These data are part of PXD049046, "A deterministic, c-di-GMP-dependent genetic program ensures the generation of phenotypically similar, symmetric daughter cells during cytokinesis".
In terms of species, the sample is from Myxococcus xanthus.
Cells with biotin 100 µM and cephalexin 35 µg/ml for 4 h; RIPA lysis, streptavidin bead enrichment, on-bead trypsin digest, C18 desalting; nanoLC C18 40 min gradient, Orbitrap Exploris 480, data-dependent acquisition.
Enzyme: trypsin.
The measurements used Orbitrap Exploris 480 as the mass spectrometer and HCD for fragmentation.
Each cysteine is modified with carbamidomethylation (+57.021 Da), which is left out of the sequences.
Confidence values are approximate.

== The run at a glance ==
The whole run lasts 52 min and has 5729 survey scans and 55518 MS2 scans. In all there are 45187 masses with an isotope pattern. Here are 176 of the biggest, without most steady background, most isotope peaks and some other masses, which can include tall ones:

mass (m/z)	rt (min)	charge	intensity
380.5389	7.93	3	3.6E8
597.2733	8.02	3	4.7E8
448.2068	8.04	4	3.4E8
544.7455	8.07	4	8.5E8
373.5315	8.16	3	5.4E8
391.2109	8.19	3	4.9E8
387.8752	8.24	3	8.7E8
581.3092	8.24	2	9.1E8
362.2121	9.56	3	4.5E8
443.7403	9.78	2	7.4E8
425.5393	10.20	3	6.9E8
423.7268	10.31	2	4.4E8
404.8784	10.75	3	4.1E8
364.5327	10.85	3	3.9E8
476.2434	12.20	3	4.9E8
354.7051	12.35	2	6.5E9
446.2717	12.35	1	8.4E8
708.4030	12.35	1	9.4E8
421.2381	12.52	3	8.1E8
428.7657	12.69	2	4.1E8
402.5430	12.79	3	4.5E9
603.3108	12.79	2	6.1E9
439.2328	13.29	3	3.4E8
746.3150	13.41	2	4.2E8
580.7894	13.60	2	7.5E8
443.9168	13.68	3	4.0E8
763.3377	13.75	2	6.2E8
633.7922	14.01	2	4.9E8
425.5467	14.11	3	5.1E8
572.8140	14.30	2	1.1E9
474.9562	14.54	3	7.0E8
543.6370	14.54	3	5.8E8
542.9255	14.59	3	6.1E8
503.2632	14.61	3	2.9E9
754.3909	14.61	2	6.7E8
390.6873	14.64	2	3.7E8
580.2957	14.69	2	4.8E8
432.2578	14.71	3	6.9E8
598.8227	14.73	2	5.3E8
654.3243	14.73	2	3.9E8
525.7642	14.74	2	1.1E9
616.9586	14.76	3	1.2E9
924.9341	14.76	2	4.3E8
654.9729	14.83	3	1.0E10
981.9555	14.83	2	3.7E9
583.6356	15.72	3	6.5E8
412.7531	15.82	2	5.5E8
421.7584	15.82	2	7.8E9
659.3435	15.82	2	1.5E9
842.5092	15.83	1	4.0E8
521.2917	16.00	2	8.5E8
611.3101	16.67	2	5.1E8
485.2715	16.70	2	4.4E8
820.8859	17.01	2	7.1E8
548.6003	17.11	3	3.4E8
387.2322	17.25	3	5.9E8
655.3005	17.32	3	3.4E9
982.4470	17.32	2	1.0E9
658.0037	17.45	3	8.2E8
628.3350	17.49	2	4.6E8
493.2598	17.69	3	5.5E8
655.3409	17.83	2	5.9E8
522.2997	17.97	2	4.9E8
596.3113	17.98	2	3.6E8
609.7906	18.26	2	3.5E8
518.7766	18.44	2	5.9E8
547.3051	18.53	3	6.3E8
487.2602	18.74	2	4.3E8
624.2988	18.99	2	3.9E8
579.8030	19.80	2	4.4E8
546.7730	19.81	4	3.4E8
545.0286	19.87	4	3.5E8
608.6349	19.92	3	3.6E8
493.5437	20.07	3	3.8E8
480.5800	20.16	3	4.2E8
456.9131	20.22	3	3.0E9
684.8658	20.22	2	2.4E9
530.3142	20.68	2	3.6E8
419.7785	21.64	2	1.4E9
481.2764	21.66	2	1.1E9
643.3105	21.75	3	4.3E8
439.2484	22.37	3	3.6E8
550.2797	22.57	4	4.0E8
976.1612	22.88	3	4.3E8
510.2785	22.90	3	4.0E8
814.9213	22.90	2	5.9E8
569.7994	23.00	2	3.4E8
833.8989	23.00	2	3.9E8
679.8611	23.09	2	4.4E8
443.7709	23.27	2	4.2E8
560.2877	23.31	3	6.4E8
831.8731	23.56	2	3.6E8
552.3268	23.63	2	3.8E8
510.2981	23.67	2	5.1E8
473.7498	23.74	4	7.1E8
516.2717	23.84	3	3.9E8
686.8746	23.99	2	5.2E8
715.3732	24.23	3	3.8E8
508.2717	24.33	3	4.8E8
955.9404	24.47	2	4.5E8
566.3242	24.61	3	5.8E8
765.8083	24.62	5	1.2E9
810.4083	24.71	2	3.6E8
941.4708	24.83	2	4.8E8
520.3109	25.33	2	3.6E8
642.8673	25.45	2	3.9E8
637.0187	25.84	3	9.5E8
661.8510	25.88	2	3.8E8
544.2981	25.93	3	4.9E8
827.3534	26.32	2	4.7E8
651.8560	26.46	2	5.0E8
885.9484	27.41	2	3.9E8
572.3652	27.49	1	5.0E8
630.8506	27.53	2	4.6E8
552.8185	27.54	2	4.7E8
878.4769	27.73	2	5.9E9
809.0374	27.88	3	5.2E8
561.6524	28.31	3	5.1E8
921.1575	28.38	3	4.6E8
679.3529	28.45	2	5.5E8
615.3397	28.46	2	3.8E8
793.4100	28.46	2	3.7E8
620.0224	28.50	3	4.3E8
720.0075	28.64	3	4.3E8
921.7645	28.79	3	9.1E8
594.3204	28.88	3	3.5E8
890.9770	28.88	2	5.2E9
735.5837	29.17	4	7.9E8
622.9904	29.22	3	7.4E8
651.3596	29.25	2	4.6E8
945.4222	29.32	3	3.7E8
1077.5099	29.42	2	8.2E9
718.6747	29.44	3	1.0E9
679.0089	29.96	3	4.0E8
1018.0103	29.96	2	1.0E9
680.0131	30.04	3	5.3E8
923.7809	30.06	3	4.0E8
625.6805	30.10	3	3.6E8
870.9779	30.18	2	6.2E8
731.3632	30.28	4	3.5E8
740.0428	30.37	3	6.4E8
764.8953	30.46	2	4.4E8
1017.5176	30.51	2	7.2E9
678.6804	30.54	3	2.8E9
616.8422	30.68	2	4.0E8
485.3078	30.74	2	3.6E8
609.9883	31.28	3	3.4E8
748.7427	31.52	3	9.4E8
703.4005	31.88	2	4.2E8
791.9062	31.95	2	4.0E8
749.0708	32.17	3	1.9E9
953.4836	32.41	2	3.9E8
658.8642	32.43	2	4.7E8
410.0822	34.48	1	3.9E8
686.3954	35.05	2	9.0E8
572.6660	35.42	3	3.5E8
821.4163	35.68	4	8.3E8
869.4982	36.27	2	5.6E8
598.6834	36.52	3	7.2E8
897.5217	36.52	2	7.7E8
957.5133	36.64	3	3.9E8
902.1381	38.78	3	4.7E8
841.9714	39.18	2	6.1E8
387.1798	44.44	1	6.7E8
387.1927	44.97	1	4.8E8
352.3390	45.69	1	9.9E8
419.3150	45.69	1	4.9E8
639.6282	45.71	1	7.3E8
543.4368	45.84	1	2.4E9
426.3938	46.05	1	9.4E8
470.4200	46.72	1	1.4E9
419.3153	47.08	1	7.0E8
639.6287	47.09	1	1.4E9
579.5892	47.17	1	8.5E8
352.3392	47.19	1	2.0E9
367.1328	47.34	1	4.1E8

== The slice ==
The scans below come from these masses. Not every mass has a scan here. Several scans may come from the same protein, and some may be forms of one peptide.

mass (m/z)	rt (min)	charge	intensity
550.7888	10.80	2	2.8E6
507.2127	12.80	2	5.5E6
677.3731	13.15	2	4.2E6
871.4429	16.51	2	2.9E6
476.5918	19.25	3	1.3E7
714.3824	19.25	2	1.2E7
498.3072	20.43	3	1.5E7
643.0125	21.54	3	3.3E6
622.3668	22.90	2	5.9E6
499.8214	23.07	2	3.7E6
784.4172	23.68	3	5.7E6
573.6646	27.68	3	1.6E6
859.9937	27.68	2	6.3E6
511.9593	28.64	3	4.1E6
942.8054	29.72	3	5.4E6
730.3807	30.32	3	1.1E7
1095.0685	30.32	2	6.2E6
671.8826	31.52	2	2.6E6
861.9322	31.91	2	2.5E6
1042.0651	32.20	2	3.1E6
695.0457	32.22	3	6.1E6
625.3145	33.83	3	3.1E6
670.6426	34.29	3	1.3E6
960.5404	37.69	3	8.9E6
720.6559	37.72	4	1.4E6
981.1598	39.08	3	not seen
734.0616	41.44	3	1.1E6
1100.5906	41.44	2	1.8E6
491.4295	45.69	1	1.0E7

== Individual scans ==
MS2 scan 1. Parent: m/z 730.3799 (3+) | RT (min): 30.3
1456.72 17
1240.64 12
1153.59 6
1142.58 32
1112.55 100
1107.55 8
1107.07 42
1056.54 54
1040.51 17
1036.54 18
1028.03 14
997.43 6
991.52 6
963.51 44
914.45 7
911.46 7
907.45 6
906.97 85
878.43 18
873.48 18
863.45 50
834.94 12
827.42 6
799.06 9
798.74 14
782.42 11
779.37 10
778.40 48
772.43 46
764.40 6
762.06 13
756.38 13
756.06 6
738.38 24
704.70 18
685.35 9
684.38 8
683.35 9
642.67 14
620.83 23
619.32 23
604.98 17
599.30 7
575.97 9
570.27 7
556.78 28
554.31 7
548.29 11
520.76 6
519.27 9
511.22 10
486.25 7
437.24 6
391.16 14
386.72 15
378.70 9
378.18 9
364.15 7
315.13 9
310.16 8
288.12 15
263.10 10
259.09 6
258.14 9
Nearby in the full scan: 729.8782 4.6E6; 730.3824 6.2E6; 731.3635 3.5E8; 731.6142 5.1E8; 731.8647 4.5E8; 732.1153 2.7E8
Suggested sequence: SK[Biotin]QLVEELYTPNLTATR
Confidence in the match: good
Peaks accounted for:
386.72: y7 2+
437.24: y8 2+
520.76: b7 2+
570.27: b3
683.35: b4
772.43: y7
782.42: b5
873.48: y8
911.46: b6
1036.54: y9
1040.51: b7
1153.59: b8

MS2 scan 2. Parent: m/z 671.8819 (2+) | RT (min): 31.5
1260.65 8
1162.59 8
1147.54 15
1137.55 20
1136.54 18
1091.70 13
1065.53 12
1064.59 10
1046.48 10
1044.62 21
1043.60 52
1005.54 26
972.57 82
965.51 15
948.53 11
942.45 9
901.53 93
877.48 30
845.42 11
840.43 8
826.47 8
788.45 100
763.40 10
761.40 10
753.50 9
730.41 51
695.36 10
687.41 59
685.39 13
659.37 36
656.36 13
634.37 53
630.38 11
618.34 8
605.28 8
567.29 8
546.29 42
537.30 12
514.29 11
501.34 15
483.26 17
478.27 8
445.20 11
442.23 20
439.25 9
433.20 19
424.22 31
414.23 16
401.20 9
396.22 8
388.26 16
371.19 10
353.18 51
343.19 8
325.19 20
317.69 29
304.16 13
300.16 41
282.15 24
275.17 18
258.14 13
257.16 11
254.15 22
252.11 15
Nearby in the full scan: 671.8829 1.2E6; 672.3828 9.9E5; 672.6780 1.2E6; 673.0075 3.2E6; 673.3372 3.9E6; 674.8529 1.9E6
Suggested sequence: EGLAALTGELLQK
Confidence in the match: firm
Peaks accounted for:
257.16: y2-H2O
258.14: y2-NH3
275.17: y2
282.15: b3-H2O
300.16: b3
353.18: b4-H2O
371.19: b4
388.26: y3
401.20: int. LTGE
414.23: a5
424.22: b5-H2O
442.23: b5
501.34: y4
537.30: b6-H2O
630.38: y5
656.36: b7
687.41: y6
788.45: y7
901.53: y8
972.57: y9
1043.60: y10

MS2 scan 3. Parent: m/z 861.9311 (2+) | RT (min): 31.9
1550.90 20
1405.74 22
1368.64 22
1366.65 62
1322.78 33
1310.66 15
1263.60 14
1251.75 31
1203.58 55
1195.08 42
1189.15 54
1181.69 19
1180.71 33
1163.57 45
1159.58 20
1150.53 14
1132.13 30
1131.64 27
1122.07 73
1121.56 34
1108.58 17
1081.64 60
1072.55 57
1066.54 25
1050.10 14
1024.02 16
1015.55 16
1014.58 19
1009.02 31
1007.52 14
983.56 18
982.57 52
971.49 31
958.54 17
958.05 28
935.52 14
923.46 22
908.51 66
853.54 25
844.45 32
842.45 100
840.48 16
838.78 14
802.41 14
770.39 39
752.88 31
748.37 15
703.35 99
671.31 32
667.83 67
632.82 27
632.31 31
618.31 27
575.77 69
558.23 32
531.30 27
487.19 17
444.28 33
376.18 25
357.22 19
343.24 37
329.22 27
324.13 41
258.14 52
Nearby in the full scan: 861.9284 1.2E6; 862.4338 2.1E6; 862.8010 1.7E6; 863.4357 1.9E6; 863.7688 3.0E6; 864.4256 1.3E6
Suggested sequence: SLGVYMTEPVDGWIR
Confidence in the match: firm
Peaks accounted for:
258.14: b3
329.22: a4
357.22: b4
531.30: y4
842.45: y7
971.49: y8
1072.55: y9
1203.58: y10
1366.65: y11

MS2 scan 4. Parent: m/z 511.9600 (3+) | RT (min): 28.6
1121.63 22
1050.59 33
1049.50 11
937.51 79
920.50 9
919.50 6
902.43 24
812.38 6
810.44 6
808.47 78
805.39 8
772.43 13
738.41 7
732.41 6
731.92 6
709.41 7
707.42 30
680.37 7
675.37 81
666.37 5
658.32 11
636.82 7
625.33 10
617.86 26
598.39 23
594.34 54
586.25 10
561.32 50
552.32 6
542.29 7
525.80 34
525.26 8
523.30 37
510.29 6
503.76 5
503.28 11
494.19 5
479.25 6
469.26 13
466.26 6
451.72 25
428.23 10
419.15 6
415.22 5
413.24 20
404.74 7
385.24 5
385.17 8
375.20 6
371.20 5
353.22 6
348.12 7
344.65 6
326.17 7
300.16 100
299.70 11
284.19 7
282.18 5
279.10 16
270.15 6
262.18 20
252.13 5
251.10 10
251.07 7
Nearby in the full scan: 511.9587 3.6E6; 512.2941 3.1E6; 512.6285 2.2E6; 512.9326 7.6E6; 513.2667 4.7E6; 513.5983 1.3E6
Suggested sequence: AIDLALETLAGYRK
Confidence in the match: firm
Peaks accounted for:
300.16: b3
404.74: y7 2+
413.24: b4
415.22: int. ALET
469.26: y8 2+
523.30: y4
525.80: y9 2+
552.32: y10-H2O 2+
561.32: y10 2+
594.34: y5
617.86: y11 2+
666.37: y12-H2O 2+
675.37: y12 2+
707.42: y6
731.92: y13 2+
808.47: y7
919.50: y8-H2O
937.51: y8
1050.59: y9
1121.63: y10
Probable second peptide in the scan: FVQIFPFTEHSGK [z=3] - b3 375.20, y6 658.32, b6 732.41, y7 805.39, y8 902.43, y9 1049.50

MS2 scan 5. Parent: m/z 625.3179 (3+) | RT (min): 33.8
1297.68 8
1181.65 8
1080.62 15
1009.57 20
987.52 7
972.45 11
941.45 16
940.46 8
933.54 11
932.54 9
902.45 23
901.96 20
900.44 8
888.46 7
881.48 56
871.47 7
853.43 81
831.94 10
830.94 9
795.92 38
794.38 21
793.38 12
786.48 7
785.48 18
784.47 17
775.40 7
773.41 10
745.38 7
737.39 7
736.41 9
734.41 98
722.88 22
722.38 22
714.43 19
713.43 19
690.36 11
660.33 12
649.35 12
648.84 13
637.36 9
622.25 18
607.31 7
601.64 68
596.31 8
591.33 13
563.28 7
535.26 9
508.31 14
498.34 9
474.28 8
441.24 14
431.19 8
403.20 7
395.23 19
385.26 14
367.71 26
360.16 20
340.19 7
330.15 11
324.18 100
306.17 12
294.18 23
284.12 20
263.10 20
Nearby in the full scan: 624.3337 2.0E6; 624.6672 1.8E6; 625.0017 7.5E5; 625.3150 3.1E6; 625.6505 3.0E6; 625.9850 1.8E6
Suggested sequence: APDFFDTAKFPEITFK
Confidence in the match: firm
Peaks accounted for:
263.10: int. DF
284.12: b3
294.18: y2
340.19: int. PEI
360.16: int. PDF
367.71: y6 2+
395.23: y3
431.19: b4
441.24: y7 2+
508.31: y4
591.33: y10 2+
601.64: y15 3+
622.25: int. PDFFD
637.36: y5
648.84: y11 2+
722.38: y12 2+
722.88: y12 2+ isotope
734.41: y6
795.92: y13 2+
853.43: y14 2+
881.48: y7
901.96: y15 2+
1009.57: y8
1080.62: y9
1181.65: y10
Probable second peptide in the scan: AHIEGVEGFFASQLPLR [z=3] - y3 385.26, y4 498.34, y6 713.43, y7 784.47, b8 793.38, b9 940.46

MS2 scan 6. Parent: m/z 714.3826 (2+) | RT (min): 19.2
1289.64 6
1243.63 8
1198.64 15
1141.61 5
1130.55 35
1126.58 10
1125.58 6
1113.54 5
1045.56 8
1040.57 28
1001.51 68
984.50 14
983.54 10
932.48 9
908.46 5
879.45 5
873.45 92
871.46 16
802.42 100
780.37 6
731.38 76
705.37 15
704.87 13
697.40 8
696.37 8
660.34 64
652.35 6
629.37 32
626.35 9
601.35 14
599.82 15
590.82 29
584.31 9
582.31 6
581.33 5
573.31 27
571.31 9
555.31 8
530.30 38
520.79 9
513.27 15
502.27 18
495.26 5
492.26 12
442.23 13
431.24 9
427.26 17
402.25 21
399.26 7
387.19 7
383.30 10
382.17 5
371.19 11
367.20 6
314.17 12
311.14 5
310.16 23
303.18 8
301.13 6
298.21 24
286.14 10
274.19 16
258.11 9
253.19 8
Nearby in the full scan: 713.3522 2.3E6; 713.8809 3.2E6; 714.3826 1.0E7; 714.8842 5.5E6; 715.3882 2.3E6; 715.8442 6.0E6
Suggested sequence: LALEQAAASAAQQR
Confidence in the match: firm
Peaks accounted for:
258.11: int. EQ
298.21: b3
303.18: y2
314.17: int. ALE
371.19: int. LEQ
399.26: a4
427.26: b4
431.24: y3
442.23: int. ALEQ
492.26: y10-H2O 2+
502.27: y4
555.31: b5
573.31: y5
626.35: b6
660.34: y6
705.37: precursor-H2O 2+
731.38: y7
802.42: y8
873.45: y9
1001.51: y10
1130.55: y11
1243.63: y12

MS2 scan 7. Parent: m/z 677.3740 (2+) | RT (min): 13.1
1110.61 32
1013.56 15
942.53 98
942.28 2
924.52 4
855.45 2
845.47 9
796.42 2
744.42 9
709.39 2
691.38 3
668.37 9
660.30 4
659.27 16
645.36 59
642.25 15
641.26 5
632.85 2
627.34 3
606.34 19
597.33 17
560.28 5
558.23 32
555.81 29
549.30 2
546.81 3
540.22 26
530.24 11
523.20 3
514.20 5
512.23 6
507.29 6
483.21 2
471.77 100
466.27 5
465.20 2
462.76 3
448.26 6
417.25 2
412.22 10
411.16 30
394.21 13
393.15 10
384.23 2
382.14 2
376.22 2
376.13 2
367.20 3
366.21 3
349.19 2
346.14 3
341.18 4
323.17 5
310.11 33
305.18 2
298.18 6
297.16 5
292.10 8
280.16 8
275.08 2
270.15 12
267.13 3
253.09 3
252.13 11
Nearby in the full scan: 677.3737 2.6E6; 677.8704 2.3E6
Suggested sequence: AATPAPTVPATAASK
Confidence in the match: firm
Peaks accounted for:
252.13: int. ATP-H2O
270.15: int. ATP
280.16: int. PTV-H2O
298.18: int. PTV
305.18: y3
323.17: b4-H2O
341.18: b4
367.20: int. TPAP
376.22: y4
384.23: a5
394.21: b5-H2O
412.22: b5
462.76: y10-H2O 2+
466.27: int. PAPTV
471.77: y10 2+
507.29: y11 2+
546.81: y12-H2O 2+
555.81: y12 2+
597.33: y13-H2O 2+
606.34: y13 2+
627.34: y7-H2O
632.85: y14-H2O 2+
645.36: y7
668.37: precursor-H2O 2+
691.38: b8-H2O
709.39: b8
744.42: y8
845.47: y9
924.52: y10-H2O
942.53: y10
1013.56: y11
1110.61: y12

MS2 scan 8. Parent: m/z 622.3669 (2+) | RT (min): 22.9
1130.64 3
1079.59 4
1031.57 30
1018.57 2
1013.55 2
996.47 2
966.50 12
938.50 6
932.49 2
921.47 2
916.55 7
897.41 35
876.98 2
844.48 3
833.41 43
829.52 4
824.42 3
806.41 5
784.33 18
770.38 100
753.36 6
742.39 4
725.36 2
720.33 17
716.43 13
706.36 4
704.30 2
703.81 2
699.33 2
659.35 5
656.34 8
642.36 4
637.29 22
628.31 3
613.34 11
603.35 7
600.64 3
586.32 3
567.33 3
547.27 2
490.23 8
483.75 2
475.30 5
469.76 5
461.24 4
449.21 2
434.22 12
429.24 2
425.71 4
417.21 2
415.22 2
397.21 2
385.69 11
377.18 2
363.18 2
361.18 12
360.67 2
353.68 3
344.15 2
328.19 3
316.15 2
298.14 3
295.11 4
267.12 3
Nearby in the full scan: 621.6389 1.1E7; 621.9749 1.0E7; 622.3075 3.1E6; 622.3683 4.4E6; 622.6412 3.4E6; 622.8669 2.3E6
Suggested sequence: LVDSLIQGGTLK
Confidence in the match: firm
Peaks accounted for:
328.19: b3
397.21: b4-H2O
415.22: b4
475.30: y5
586.32: y6-NH3
603.35: y6
716.43: y7
829.52: y8
916.55: y9
1013.55: y10-H2O
1031.57: y10
1130.64: y11
Probable second peptide in the scan: AAIRDENPVLM[Oxidation]FEGER [z=3] - y3 361.18, y4 490.23, y5 637.29, b6 656.34, b7 770.38, y6 784.33, y7 897.41, b9 966.50, b10 1079.59

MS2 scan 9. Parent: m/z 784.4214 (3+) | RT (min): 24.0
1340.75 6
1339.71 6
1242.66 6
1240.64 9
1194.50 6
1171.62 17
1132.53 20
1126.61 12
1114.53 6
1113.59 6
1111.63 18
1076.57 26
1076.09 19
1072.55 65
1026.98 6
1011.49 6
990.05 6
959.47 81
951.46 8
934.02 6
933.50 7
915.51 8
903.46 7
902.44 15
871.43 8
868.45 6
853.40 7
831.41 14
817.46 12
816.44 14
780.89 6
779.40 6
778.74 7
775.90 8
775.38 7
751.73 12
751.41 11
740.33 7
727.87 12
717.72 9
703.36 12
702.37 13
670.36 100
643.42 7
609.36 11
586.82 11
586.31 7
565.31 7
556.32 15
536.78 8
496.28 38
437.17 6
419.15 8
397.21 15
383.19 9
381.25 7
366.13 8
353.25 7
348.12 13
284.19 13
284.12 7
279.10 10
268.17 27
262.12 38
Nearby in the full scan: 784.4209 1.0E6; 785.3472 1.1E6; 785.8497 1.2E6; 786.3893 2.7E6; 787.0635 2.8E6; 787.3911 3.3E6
Suggested sequence: VTGDLTMHGVTKPVVLDVTGPSK
Confidence in the match: good
Peaks accounted for:
556.32: y11 2+
703.36: y7
717.72: y21 3+
778.74: precursor-NH3 3+
816.44: y8
817.46: y16 2+
915.51: y9
933.50: y18 2+
990.05: y19 2+
1011.49: b10
1076.09: y21 2+
1111.63: y11
1126.61: y22 2+
1240.64: b12

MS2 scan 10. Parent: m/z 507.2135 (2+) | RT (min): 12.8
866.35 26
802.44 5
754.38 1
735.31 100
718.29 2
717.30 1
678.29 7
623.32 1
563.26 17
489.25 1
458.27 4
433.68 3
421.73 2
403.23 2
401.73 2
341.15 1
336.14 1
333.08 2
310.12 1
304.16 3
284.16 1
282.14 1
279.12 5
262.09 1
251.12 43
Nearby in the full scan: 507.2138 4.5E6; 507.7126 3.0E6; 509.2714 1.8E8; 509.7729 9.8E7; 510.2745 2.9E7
Suggested sequence: FMGDCVER
Confidence in the match: firm
Peaks accounted for:
251.12: a2
279.12: b2
282.14: y4 2+
304.16: y2
333.08: int. GDC
336.14: b3
403.23: y3
433.68: y7 2+
563.26: y4
678.29: y5
717.30: y6-H2O
718.29: y6-NH3
735.31: y6
866.35: y7

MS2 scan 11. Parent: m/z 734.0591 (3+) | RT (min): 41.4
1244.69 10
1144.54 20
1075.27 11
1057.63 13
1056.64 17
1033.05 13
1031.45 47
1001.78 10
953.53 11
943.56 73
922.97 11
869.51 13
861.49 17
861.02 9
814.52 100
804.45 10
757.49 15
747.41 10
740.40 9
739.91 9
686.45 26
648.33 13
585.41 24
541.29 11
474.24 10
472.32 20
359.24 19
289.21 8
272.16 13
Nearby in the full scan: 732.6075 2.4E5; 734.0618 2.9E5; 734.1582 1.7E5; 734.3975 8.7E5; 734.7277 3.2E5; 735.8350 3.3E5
Suggested sequence: TAVEALDSEDLLEGATLLIAR
Confidence in the match: firm
Peaks accounted for:
272.16: b3
359.24: y3
472.32: y4
585.41: y5
686.45: y6
757.49: y7
814.52: y8
943.56: y9
1031.45: b10
1056.64: y10
1144.54: b11

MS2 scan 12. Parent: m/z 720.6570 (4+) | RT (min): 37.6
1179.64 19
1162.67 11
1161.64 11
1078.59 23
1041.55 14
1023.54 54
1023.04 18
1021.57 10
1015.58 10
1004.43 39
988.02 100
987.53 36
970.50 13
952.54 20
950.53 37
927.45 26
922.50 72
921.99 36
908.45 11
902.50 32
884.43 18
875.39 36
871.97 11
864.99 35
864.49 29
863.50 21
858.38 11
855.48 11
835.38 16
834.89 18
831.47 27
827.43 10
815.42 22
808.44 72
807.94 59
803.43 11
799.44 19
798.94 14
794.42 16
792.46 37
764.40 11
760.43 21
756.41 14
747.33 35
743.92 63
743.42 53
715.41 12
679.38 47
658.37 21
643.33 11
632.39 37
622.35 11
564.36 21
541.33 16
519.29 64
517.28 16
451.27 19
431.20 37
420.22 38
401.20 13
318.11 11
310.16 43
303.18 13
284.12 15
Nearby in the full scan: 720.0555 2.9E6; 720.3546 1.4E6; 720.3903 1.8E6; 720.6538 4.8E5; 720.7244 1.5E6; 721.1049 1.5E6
Suggested sequence: LLSQVPDKAPIIAK[Biotin]TGASALDIYLR
Confidence in the match: good
Peaks accounted for:
451.27: y3
541.33: b5
564.36: y4
622.35: int. PDKAPI
679.38: y5
792.46: y6
794.42: y13-NH3 2+
863.50: y7
864.49: b8-NH3
902.50: b24 3+
950.53: y8
952.54: b9
1021.57: y9
1078.59: y10
1161.64: y11-H2O
1162.67: b11
1179.64: y11

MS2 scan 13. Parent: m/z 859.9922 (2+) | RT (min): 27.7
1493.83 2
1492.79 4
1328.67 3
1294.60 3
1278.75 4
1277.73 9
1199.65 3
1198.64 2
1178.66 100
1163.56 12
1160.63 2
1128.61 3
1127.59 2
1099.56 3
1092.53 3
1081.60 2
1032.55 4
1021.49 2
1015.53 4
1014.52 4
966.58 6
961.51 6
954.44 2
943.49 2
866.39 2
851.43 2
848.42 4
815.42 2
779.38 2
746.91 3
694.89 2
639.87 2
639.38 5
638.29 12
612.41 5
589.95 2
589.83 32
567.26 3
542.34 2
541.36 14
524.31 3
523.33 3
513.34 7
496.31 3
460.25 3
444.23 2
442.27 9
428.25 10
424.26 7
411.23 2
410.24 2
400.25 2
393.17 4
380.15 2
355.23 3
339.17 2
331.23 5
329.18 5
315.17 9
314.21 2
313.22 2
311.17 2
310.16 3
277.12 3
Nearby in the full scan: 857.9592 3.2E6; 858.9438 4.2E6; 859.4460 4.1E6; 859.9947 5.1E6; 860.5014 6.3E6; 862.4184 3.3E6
Suggested sequence: LLSQVPDK[Biotin]APIIAK
Confidence in the match: good
Peaks accounted for:
311.17: int. LSQ-H2O
313.22: y3-H2O
314.21: b3
315.17: int. SQV
329.18: int. LSQ
331.23: y3
424.26: b4-H2O
428.25: int. LSQV
442.27: b4
523.33: b5-H2O
524.31: b5-NH3
567.26: int. PDK[Biotin]
589.83: y9 2+
612.41: y6
638.29: int. PDK[Biotin]A
639.38: y10 2+
694.89: b11 2+
746.91: y12 2+
966.58: y7
1081.60: y8
1160.63: b9-H2O
1178.66: y9
1277.73: y10
1492.79: y12

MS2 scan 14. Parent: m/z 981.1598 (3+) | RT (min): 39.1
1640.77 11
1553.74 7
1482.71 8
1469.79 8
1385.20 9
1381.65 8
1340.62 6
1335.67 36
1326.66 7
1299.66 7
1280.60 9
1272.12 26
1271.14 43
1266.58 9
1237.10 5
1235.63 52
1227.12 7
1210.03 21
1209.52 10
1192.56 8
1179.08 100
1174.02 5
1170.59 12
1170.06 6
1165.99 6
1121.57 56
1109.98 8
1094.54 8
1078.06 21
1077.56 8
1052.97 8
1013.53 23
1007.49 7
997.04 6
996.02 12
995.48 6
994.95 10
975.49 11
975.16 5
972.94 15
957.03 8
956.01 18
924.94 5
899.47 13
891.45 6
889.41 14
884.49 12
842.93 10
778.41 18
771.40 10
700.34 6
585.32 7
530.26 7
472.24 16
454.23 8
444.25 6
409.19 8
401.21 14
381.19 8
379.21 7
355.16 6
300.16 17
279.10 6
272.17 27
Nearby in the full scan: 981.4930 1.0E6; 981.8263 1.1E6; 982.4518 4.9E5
Suggested sequence: TAVEALDSEDLLEGATLLIARDDEEPR
Confidence in the match: firm
Peaks accounted for:
272.17: b3
300.16: int. AVE
401.21: b4
444.25: a5
454.23: b5-H2O
472.24: b5
530.26: y4
585.32: b6
700.34: b7
778.41: y14 2+
842.93: y15 2+
899.47: y16 2+
956.01: y17 2+
975.16: precursor-H2O 3+
975.49: precursor-NH3 3+
1013.53: y18 2+
1078.06: y19 2+
1121.57: y20 2+
1170.06: y21-H2O 2+
1179.08: y21 2+
1227.12: y22-NH3 2+
1235.63: y22 2+
1271.14: b24 2+
1326.66: b25-H2O 2+
1335.67: b25 2+
1385.20: y25 2+
Probable second peptide in the scan: NAHSATTWSGQYVGGAEAR [z=2] - y10 1007.49, y12 1280.60, y13 1381.65, y15 1553.74, y16 1640.77

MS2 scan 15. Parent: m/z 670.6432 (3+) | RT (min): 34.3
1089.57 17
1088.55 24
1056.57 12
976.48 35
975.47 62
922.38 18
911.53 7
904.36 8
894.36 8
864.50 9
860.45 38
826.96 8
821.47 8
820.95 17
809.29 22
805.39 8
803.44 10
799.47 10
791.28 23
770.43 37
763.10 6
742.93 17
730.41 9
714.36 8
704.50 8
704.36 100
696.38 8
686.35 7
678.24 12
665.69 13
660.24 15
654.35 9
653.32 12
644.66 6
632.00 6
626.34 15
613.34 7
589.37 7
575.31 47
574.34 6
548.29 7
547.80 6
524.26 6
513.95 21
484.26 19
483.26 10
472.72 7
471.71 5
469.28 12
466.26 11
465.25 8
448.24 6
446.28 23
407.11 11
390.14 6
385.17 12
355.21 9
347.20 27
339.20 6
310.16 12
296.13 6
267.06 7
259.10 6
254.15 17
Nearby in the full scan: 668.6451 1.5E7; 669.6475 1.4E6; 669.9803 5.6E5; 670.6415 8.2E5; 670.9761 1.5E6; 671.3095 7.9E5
Suggested sequence: ETTACDMIIDGVEEVTAR
Confidence in the match: firm
Peaks accounted for:
347.20: y3
385.17: b4-H2O
407.11: int. CDM
446.28: y4
575.31: y5
660.24: b6-H2O
678.24: b6
686.35: y6-H2O
704.36: y6
791.28: b7-H2O
803.44: y7
809.29: b7
860.45: y8
904.36: b8-H2O
922.38: b8
975.47: y9
1088.55: y10

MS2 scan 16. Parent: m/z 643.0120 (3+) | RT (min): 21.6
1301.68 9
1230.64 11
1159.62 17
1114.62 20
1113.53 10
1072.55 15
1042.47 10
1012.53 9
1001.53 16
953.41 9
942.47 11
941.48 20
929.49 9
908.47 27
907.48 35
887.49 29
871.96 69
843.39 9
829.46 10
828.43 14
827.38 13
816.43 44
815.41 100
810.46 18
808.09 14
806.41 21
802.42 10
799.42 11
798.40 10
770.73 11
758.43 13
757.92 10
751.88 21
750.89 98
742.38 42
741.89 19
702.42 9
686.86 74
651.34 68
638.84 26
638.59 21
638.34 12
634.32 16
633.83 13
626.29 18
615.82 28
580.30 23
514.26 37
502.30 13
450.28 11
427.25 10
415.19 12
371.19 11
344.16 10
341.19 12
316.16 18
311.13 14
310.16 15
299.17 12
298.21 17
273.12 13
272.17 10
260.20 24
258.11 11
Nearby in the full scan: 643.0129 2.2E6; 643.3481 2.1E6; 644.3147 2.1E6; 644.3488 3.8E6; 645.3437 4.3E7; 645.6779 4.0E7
Compared with scan 6, the neutral mass is about 499.26 Da heavier. Shared peaks include that scan's b3 and b4. Moved by the same mass: scan 6's y4 to 1001.53 (y8 here), y5 to 1072.55 (y9 here), y6 to 1159.62 (y10 here), y7 to 1230.64 (y11 here), y8 to 1301.68 (y12 here).
Suggested sequence: LALEQAAASAAQQREELK
Confidence in the match: firm
Peaks accounted for:
258.11: int. EQ
260.20: y2
298.21: b3
371.19: int. LEQ
427.25: b4
580.30: y10 2+
615.82: y11 2+
651.34: y12 2+
686.86: y13 2+
741.89: y14-H2O 2+
742.38: y14-NH3 2+
750.89: y14 2+
806.41: y15-H2O 2+
815.41: y15 2+
871.96: y16 2+
907.48: y17 2+
908.47: b10-H2O
1001.53: y8
1072.55: y9
1159.62: y10
1230.64: y11
1301.68: y12

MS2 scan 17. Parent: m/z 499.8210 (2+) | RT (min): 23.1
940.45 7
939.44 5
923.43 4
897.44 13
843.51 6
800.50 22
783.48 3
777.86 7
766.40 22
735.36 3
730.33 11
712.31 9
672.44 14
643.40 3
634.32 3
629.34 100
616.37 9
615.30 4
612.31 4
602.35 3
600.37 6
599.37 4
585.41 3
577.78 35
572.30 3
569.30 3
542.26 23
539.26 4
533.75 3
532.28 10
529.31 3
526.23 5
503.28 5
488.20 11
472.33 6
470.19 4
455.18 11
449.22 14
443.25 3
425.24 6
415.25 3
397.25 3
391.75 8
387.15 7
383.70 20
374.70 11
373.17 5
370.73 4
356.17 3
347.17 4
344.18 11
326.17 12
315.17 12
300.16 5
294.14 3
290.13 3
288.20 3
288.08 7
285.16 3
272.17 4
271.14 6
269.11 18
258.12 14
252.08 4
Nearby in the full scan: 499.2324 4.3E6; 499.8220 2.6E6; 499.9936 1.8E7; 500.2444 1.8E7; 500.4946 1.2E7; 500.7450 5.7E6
Suggested sequence: VVQSLAILR
Confidence in the match: good
Peaks accounted for:
288.20: y2
391.75: y7-H2O 2+
472.33: y4
585.41: y5
672.44: y6
800.50: y7
Probable second peptide in the scan: IETVGDDIAWMHPGKDGR [z=4] - b3 344.18, y3 347.17, b4 443.25, y5 532.28, b6 615.30, y6 629.34, b7 730.33, y7 766.40, y8 897.44

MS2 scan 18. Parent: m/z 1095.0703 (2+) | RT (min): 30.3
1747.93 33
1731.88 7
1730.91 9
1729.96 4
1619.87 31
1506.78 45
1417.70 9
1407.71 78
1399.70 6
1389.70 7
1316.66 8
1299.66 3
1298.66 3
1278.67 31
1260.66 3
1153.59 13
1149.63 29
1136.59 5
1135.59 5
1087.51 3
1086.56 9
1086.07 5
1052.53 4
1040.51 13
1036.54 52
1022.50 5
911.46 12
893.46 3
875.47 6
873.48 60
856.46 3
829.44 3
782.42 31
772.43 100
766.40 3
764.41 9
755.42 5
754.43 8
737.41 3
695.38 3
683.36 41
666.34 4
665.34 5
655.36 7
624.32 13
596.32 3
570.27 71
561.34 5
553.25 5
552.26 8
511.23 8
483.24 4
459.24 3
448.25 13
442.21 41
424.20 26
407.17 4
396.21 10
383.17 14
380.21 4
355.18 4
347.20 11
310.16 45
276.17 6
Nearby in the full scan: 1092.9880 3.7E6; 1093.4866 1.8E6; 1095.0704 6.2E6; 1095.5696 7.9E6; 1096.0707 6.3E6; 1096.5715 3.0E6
The same neutral mass as scan 1, in a different charge state and at about the same time. The peaks in common include scan 1's b4, b5, b6, b7, b8, y7, y8 and y9.
Suggested sequence: SK[Biotin]QLVEELYTPNLTATR
Confidence in the match: good
Peaks accounted for:
276.17: y2
347.20: y3
424.20: b2-H2O
442.21: b2
448.25: y4
483.24: int. K[Biotin]Q
552.26: b3-H2O
553.25: b3-NH3
561.34: y5
570.27: b3
655.36: a4
665.34: b4-H2O
683.36: b4
754.43: y7-H2O
764.41: b5-H2O
772.43: y7
782.42: b5
873.48: y8
893.46: b6-H2O
911.46: b6
1022.50: b7-H2O
1036.54: y9
1040.51: b7
1086.56: precursor-NH3 2+
1135.59: b8-H2O
1136.59: b8-H2O isotope
1149.63: y10
1153.59: b8
1260.66: y11-H2O
1278.67: y11
1298.66: b9-H2O
1299.66: b9-H2O isotope
1316.66: b9
1389.70: y12-H2O
1399.70: b10-H2O
1407.71: y12
1417.70: b10
1506.78: y13
1619.87: y14
1730.91: y15-NH3
1747.93: y15

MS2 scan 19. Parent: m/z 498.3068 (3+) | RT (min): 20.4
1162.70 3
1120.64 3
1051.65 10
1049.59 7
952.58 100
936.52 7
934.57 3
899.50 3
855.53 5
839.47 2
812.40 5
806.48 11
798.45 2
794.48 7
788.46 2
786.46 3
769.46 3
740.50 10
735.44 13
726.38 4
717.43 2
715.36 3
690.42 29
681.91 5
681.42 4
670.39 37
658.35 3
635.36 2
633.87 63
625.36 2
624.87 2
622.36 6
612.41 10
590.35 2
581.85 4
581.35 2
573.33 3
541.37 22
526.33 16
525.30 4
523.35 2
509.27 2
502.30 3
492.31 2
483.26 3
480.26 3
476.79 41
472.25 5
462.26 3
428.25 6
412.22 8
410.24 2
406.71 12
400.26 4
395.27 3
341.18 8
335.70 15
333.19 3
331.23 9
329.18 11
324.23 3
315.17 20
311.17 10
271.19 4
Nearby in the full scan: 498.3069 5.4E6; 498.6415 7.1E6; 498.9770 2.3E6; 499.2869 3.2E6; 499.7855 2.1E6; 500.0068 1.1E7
Against scan 13, the neutral mass is about 226.07 Da lighter. The peaks in common include that scan's y3 and y6. Moved by the same mass, divided by the ion's charge: that scan's y7 to 740.50, y8 to 855.53, y9 to 952.58, y9 2+ to 476.79, y10 to 1051.65.
Suggested sequence: LLSQVPDKAPIIAK
Confidence in the match: firm
Peaks accounted for:
271.19: y5 2+
311.17: int. LSQ-H2O
315.17: int. SQV
324.23: int. PII
329.18: int. LSQ
331.23: y3
341.18: int. PDK
395.27: int. APII
412.22: int. SQVP
476.79: y9 2+
492.31: precursor-H2O 3+
509.27: int. PDKAP
525.30: b10 2+
526.33: y10 2+
541.37: y5
573.33: b11-NH3 2+
581.35: y11-H2O 2+
612.41: y6
622.36: int. PDKAPI
624.87: y12-H2O 2+
625.36: y12-NH3 2+
633.87: y12 2+
690.42: y13 2+
740.50: y7
855.53: y8
934.57: y9-H2O
952.58: y9
1049.59: b10
1051.65: y10

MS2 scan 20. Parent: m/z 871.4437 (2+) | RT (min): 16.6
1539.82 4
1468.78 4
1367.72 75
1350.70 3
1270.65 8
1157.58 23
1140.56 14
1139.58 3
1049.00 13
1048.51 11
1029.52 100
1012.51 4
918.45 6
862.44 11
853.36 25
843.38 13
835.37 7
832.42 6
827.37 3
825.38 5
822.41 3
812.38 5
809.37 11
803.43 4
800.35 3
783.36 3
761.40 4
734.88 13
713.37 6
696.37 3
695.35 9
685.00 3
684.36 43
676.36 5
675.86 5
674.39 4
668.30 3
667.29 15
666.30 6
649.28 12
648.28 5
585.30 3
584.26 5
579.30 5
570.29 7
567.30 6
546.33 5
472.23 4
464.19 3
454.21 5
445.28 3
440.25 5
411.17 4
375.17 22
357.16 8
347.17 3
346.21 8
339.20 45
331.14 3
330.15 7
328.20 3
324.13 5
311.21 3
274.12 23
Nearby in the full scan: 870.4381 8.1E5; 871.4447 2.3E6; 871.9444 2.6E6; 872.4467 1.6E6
Suggested sequence: AMATPIQPEEQTVQAK
Confidence in the match: firm
Peaks accounted for:
274.12: b3
328.20: y3-H2O
339.20: int. PIQ
346.21: y3
347.17: a4
357.16: b4-H2O
375.17: b4
440.25: int. TPIQ
445.28: y4
454.21: b5-H2O
472.23: b5
546.33: y5
567.30: b6-H2O
570.29: y10-H2O 2+
579.30: y10 2+
585.30: b6
674.39: y6
675.86: y12-NH3 2+
676.36: y12-NH3 2+ isotope
684.36: y12 2+
695.35: b7-H2O
713.37: b7
734.88: y13 2+
761.40: y14-H2O 2+
803.43: y7
862.44: precursor-H2O 2+
1012.51: y9-NH3
1029.52: y9
1139.58: y10-H2O
1140.56: y10-NH3
1157.58: y10
1270.65: y11
1350.70: y12-NH3
1367.72: y12
1468.78: y13
1539.82: y14

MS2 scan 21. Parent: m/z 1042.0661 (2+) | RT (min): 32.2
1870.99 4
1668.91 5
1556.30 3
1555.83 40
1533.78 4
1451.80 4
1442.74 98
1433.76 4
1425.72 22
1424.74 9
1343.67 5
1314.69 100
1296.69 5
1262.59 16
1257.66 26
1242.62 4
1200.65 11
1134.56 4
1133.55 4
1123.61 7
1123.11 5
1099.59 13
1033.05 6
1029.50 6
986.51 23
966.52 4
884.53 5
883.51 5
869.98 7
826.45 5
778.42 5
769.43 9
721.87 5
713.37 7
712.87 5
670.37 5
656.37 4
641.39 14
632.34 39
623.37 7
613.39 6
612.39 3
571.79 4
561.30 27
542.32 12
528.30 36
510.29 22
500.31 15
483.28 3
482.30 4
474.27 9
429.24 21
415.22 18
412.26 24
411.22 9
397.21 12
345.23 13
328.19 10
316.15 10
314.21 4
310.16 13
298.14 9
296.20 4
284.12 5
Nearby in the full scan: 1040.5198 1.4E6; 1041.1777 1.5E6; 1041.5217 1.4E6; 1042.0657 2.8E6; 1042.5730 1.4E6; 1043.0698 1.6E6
Relative to scan 8, the neutral mass is about 839.40 Da heavier. Recurring here: scan 8's b3 and b4. Moved by the same mass: scan 8's y5 to 1314.69 (y11 here), y6 to 1442.74 (y12 here), y7 to 1555.83 (y13 here), y8 to 1668.91 (y14 here), y10 to 1870.99 (y16 here).
Suggested sequence: LVDSLIQGGTLK[Biotin]ASELGR
Confidence in the match: good
Peaks accounted for:
296.20: int. SLI-H2O
298.14: int. DSL-H2O
314.21: int. SLI
316.15: int. DSL
328.19: b3
345.23: y3
397.21: b4-H2O
412.26: int. LIQG
415.22: b4
429.24: int. DSLI
474.27: y4
500.31: a5
510.29: b5-H2O
528.30: b5
561.30: y5
623.37: b6-H2O
632.34: y6
641.39: b6
712.87: y12-H2O 2+
713.37: y12-NH3 2+
721.87: y12 2+
778.42: y13 2+
826.45: y14-NH3 2+
966.52: b10-H2O
986.51: y7
1099.59: y8
1200.65: y9
1257.66: y10
1296.69: y11-H2O
1314.69: y11
1424.74: y12-H2O
1425.72: y12-NH3
1442.74: y12
1451.80: b12
1555.83: y13
1668.91: y14
1870.99: y16

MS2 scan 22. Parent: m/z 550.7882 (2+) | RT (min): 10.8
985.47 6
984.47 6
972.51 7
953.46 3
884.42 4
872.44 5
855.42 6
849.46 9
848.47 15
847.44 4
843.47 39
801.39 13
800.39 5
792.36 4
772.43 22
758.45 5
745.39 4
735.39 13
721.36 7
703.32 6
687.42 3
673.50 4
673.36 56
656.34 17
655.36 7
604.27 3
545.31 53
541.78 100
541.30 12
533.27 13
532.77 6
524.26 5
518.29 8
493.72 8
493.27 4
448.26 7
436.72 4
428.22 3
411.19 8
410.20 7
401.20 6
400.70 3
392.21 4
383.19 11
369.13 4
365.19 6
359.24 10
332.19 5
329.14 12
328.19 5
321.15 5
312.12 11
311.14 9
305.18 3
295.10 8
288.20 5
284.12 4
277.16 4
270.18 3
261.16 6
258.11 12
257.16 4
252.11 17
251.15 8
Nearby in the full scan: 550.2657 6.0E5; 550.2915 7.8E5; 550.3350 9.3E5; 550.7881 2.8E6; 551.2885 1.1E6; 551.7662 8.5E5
Suggested sequence: QEAVQGEALR
Confidence in the match: firm
Peaks accounted for:
258.11: b2
288.20: y2
311.14: b3-H2O
312.12: b3-NH3
329.14: b3
359.24: y3
410.20: b4-H2O
411.19: b4-NH3
428.22: b4
541.78: precursor-H2O 2+
545.31: y5
656.34: y6-NH3
673.36: y6
772.43: y7
843.47: y8
972.51: y9

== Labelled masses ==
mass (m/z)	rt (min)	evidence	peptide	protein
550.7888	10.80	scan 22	QEAVQGEALR	SIMPL domain-containing protein (A0AAE6KVX4)
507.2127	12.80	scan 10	FMGDCVER	Iron-containing redox enzyme family protein (A0AAE6G095)
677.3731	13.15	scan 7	AATPAPTVPATAASK	Insulinase family protein (A0A7Y4IIK2)
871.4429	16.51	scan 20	AMATPIQPEEQTVQAK	SIMPL domain-containing protein (A0AAE6KVX4)
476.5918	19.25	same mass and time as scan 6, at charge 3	LALEQAAASAAQQR	Zf-TFIIB domain-containing protein (A0A7Y4JJ79)
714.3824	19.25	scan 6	LALEQAAASAAQQR	Zf-TFIIB domain-containing protein (A0A7Y4JJ79)
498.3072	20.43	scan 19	LLSQVPDKAPIIAK	Iron-containing redox enzyme family protein (A0AAE6G095)
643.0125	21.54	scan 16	LALEQAAASAAQQREELK	Zf-TFIIB domain-containing protein (A0A7Y4JJ79)
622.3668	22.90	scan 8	LVDSLIQGGTLK	FtsH ternary system domain-containing protein (A0AAE6FZ37)
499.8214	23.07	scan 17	VVQSLAILR	Glutathione S-transferase (Q1D6B3)
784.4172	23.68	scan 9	VTGDLTMHGVTKPVVLDVTGPSK	yceI
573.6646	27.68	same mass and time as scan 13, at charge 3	LLSQVPDK[Biotin]APIIAK	Iron-containing redox enzyme family protein (A0AAE6G095)
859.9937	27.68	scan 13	LLSQVPDK[Biotin]APIIAK	Iron-containing redox enzyme family protein (A0AAE6G095)
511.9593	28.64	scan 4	AIDLALETLAGYRK	Insulinase family protein (A0A7Y4IIK2)
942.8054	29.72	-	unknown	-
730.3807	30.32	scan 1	SK[Biotin]QLVEELYTPNLTATR	Iron-containing redox enzyme family protein (A0AAE6G095)
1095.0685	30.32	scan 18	SK[Biotin]QLVEELYTPNLTATR	Iron-containing redox enzyme family protein (A0AAE6G095)
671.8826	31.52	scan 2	EGLAALTGELLQK	Insulinase family protein (A0A7Y4IIK2)
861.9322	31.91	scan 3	SLGVYMTEPVDGWIR	Iron-containing redox enzyme family protein (A0AAE6G095)
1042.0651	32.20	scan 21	LVDSLIQGGTLK[Biotin]ASELGR	FtsH ternary system domain-containing protein (A0AAE6FZ37)
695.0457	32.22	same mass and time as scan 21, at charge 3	LVDSLIQGGTLK[Biotin]ASELGR	FtsH ternary system domain-containing protein (A0AAE6FZ37)
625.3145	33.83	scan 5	APDFFDTAKFPEITFK	yceI
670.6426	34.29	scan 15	ETTACDMIIDGVEEVTAR	Glutathione S-transferase (Q1D6B3)
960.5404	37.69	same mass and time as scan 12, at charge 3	LLSQVPDKAPIIAK[Biotin]TGASALDIYLR	Iron-containing redox enzyme family protein (A0AAE6G095)
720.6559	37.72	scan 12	LLSQVPDKAPIIAK[Biotin]TGASALDIYLR	Iron-containing redox enzyme family protein (A0AAE6G095)
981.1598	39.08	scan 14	TAVEALDSEDLLEGATLLIARDDEEPR	Uncharacterized protein (Q1CX49)
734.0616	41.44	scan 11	TAVEALDSEDLLEGATLLIAR	Uncharacterized protein (Q1CX49)
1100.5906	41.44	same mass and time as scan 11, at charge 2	TAVEALDSEDLLEGATLLIAR	Uncharacterized protein (Q1CX49)
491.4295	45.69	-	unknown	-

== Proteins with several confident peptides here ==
- Scans 1, 3, 10, 12, 13, 18 and 19: 5 peptides of Iron-containing redox enzyme family protein (BHS09_17395, A0AAE6G095). These scans cover residues 4-20, 51-65 and 207-239 of its 250 residues.
- Scans 2, 4 and 7: 3 peptides of Insulinase family protein (HNV28_16655, A0A7Y4IIK2). These scans cover residues 87-99, 257-271 and 361-374 of its 486 residues.
- Scans 5 and 9: 2 peptides of YceI-like protein (yceI, Q6ZZC2). These scans cover residues 90-105 and 119-141 of its 204 residues.
- Scans 6 and 16: 2 peptides of Zf-TFIIB domain-containing protein (HNV28_30685, A0A7Y4JJ79). These scans cover residues 28-45 of its 111 residues.
- Scans 8 and 21: 2 peptides of FtsH ternary system domain-containing protein (BHS09_13975, A0AAE6FZ37). These scans cover residues 41-58 of its 88 residues.
- Scans 11 and 14: 2 peptides of Uncharacterized protein (MXAN_6910, Q1CX49). These scans cover residues 147-173 of its 180 residues.
- Scans 15 and 17: 2 peptides of Glutathione S-transferase (MXAN_3623, Q1D6B3). These scans cover residues 77-85 and 100-117 of its 228 residues.
- Scans 20 and 22: 2 peptides of SIMPL domain-containing protein (BHS09_36135, A0AAE6KVX4). These scans cover residues 165-174 and 225-240 of its 248 residues.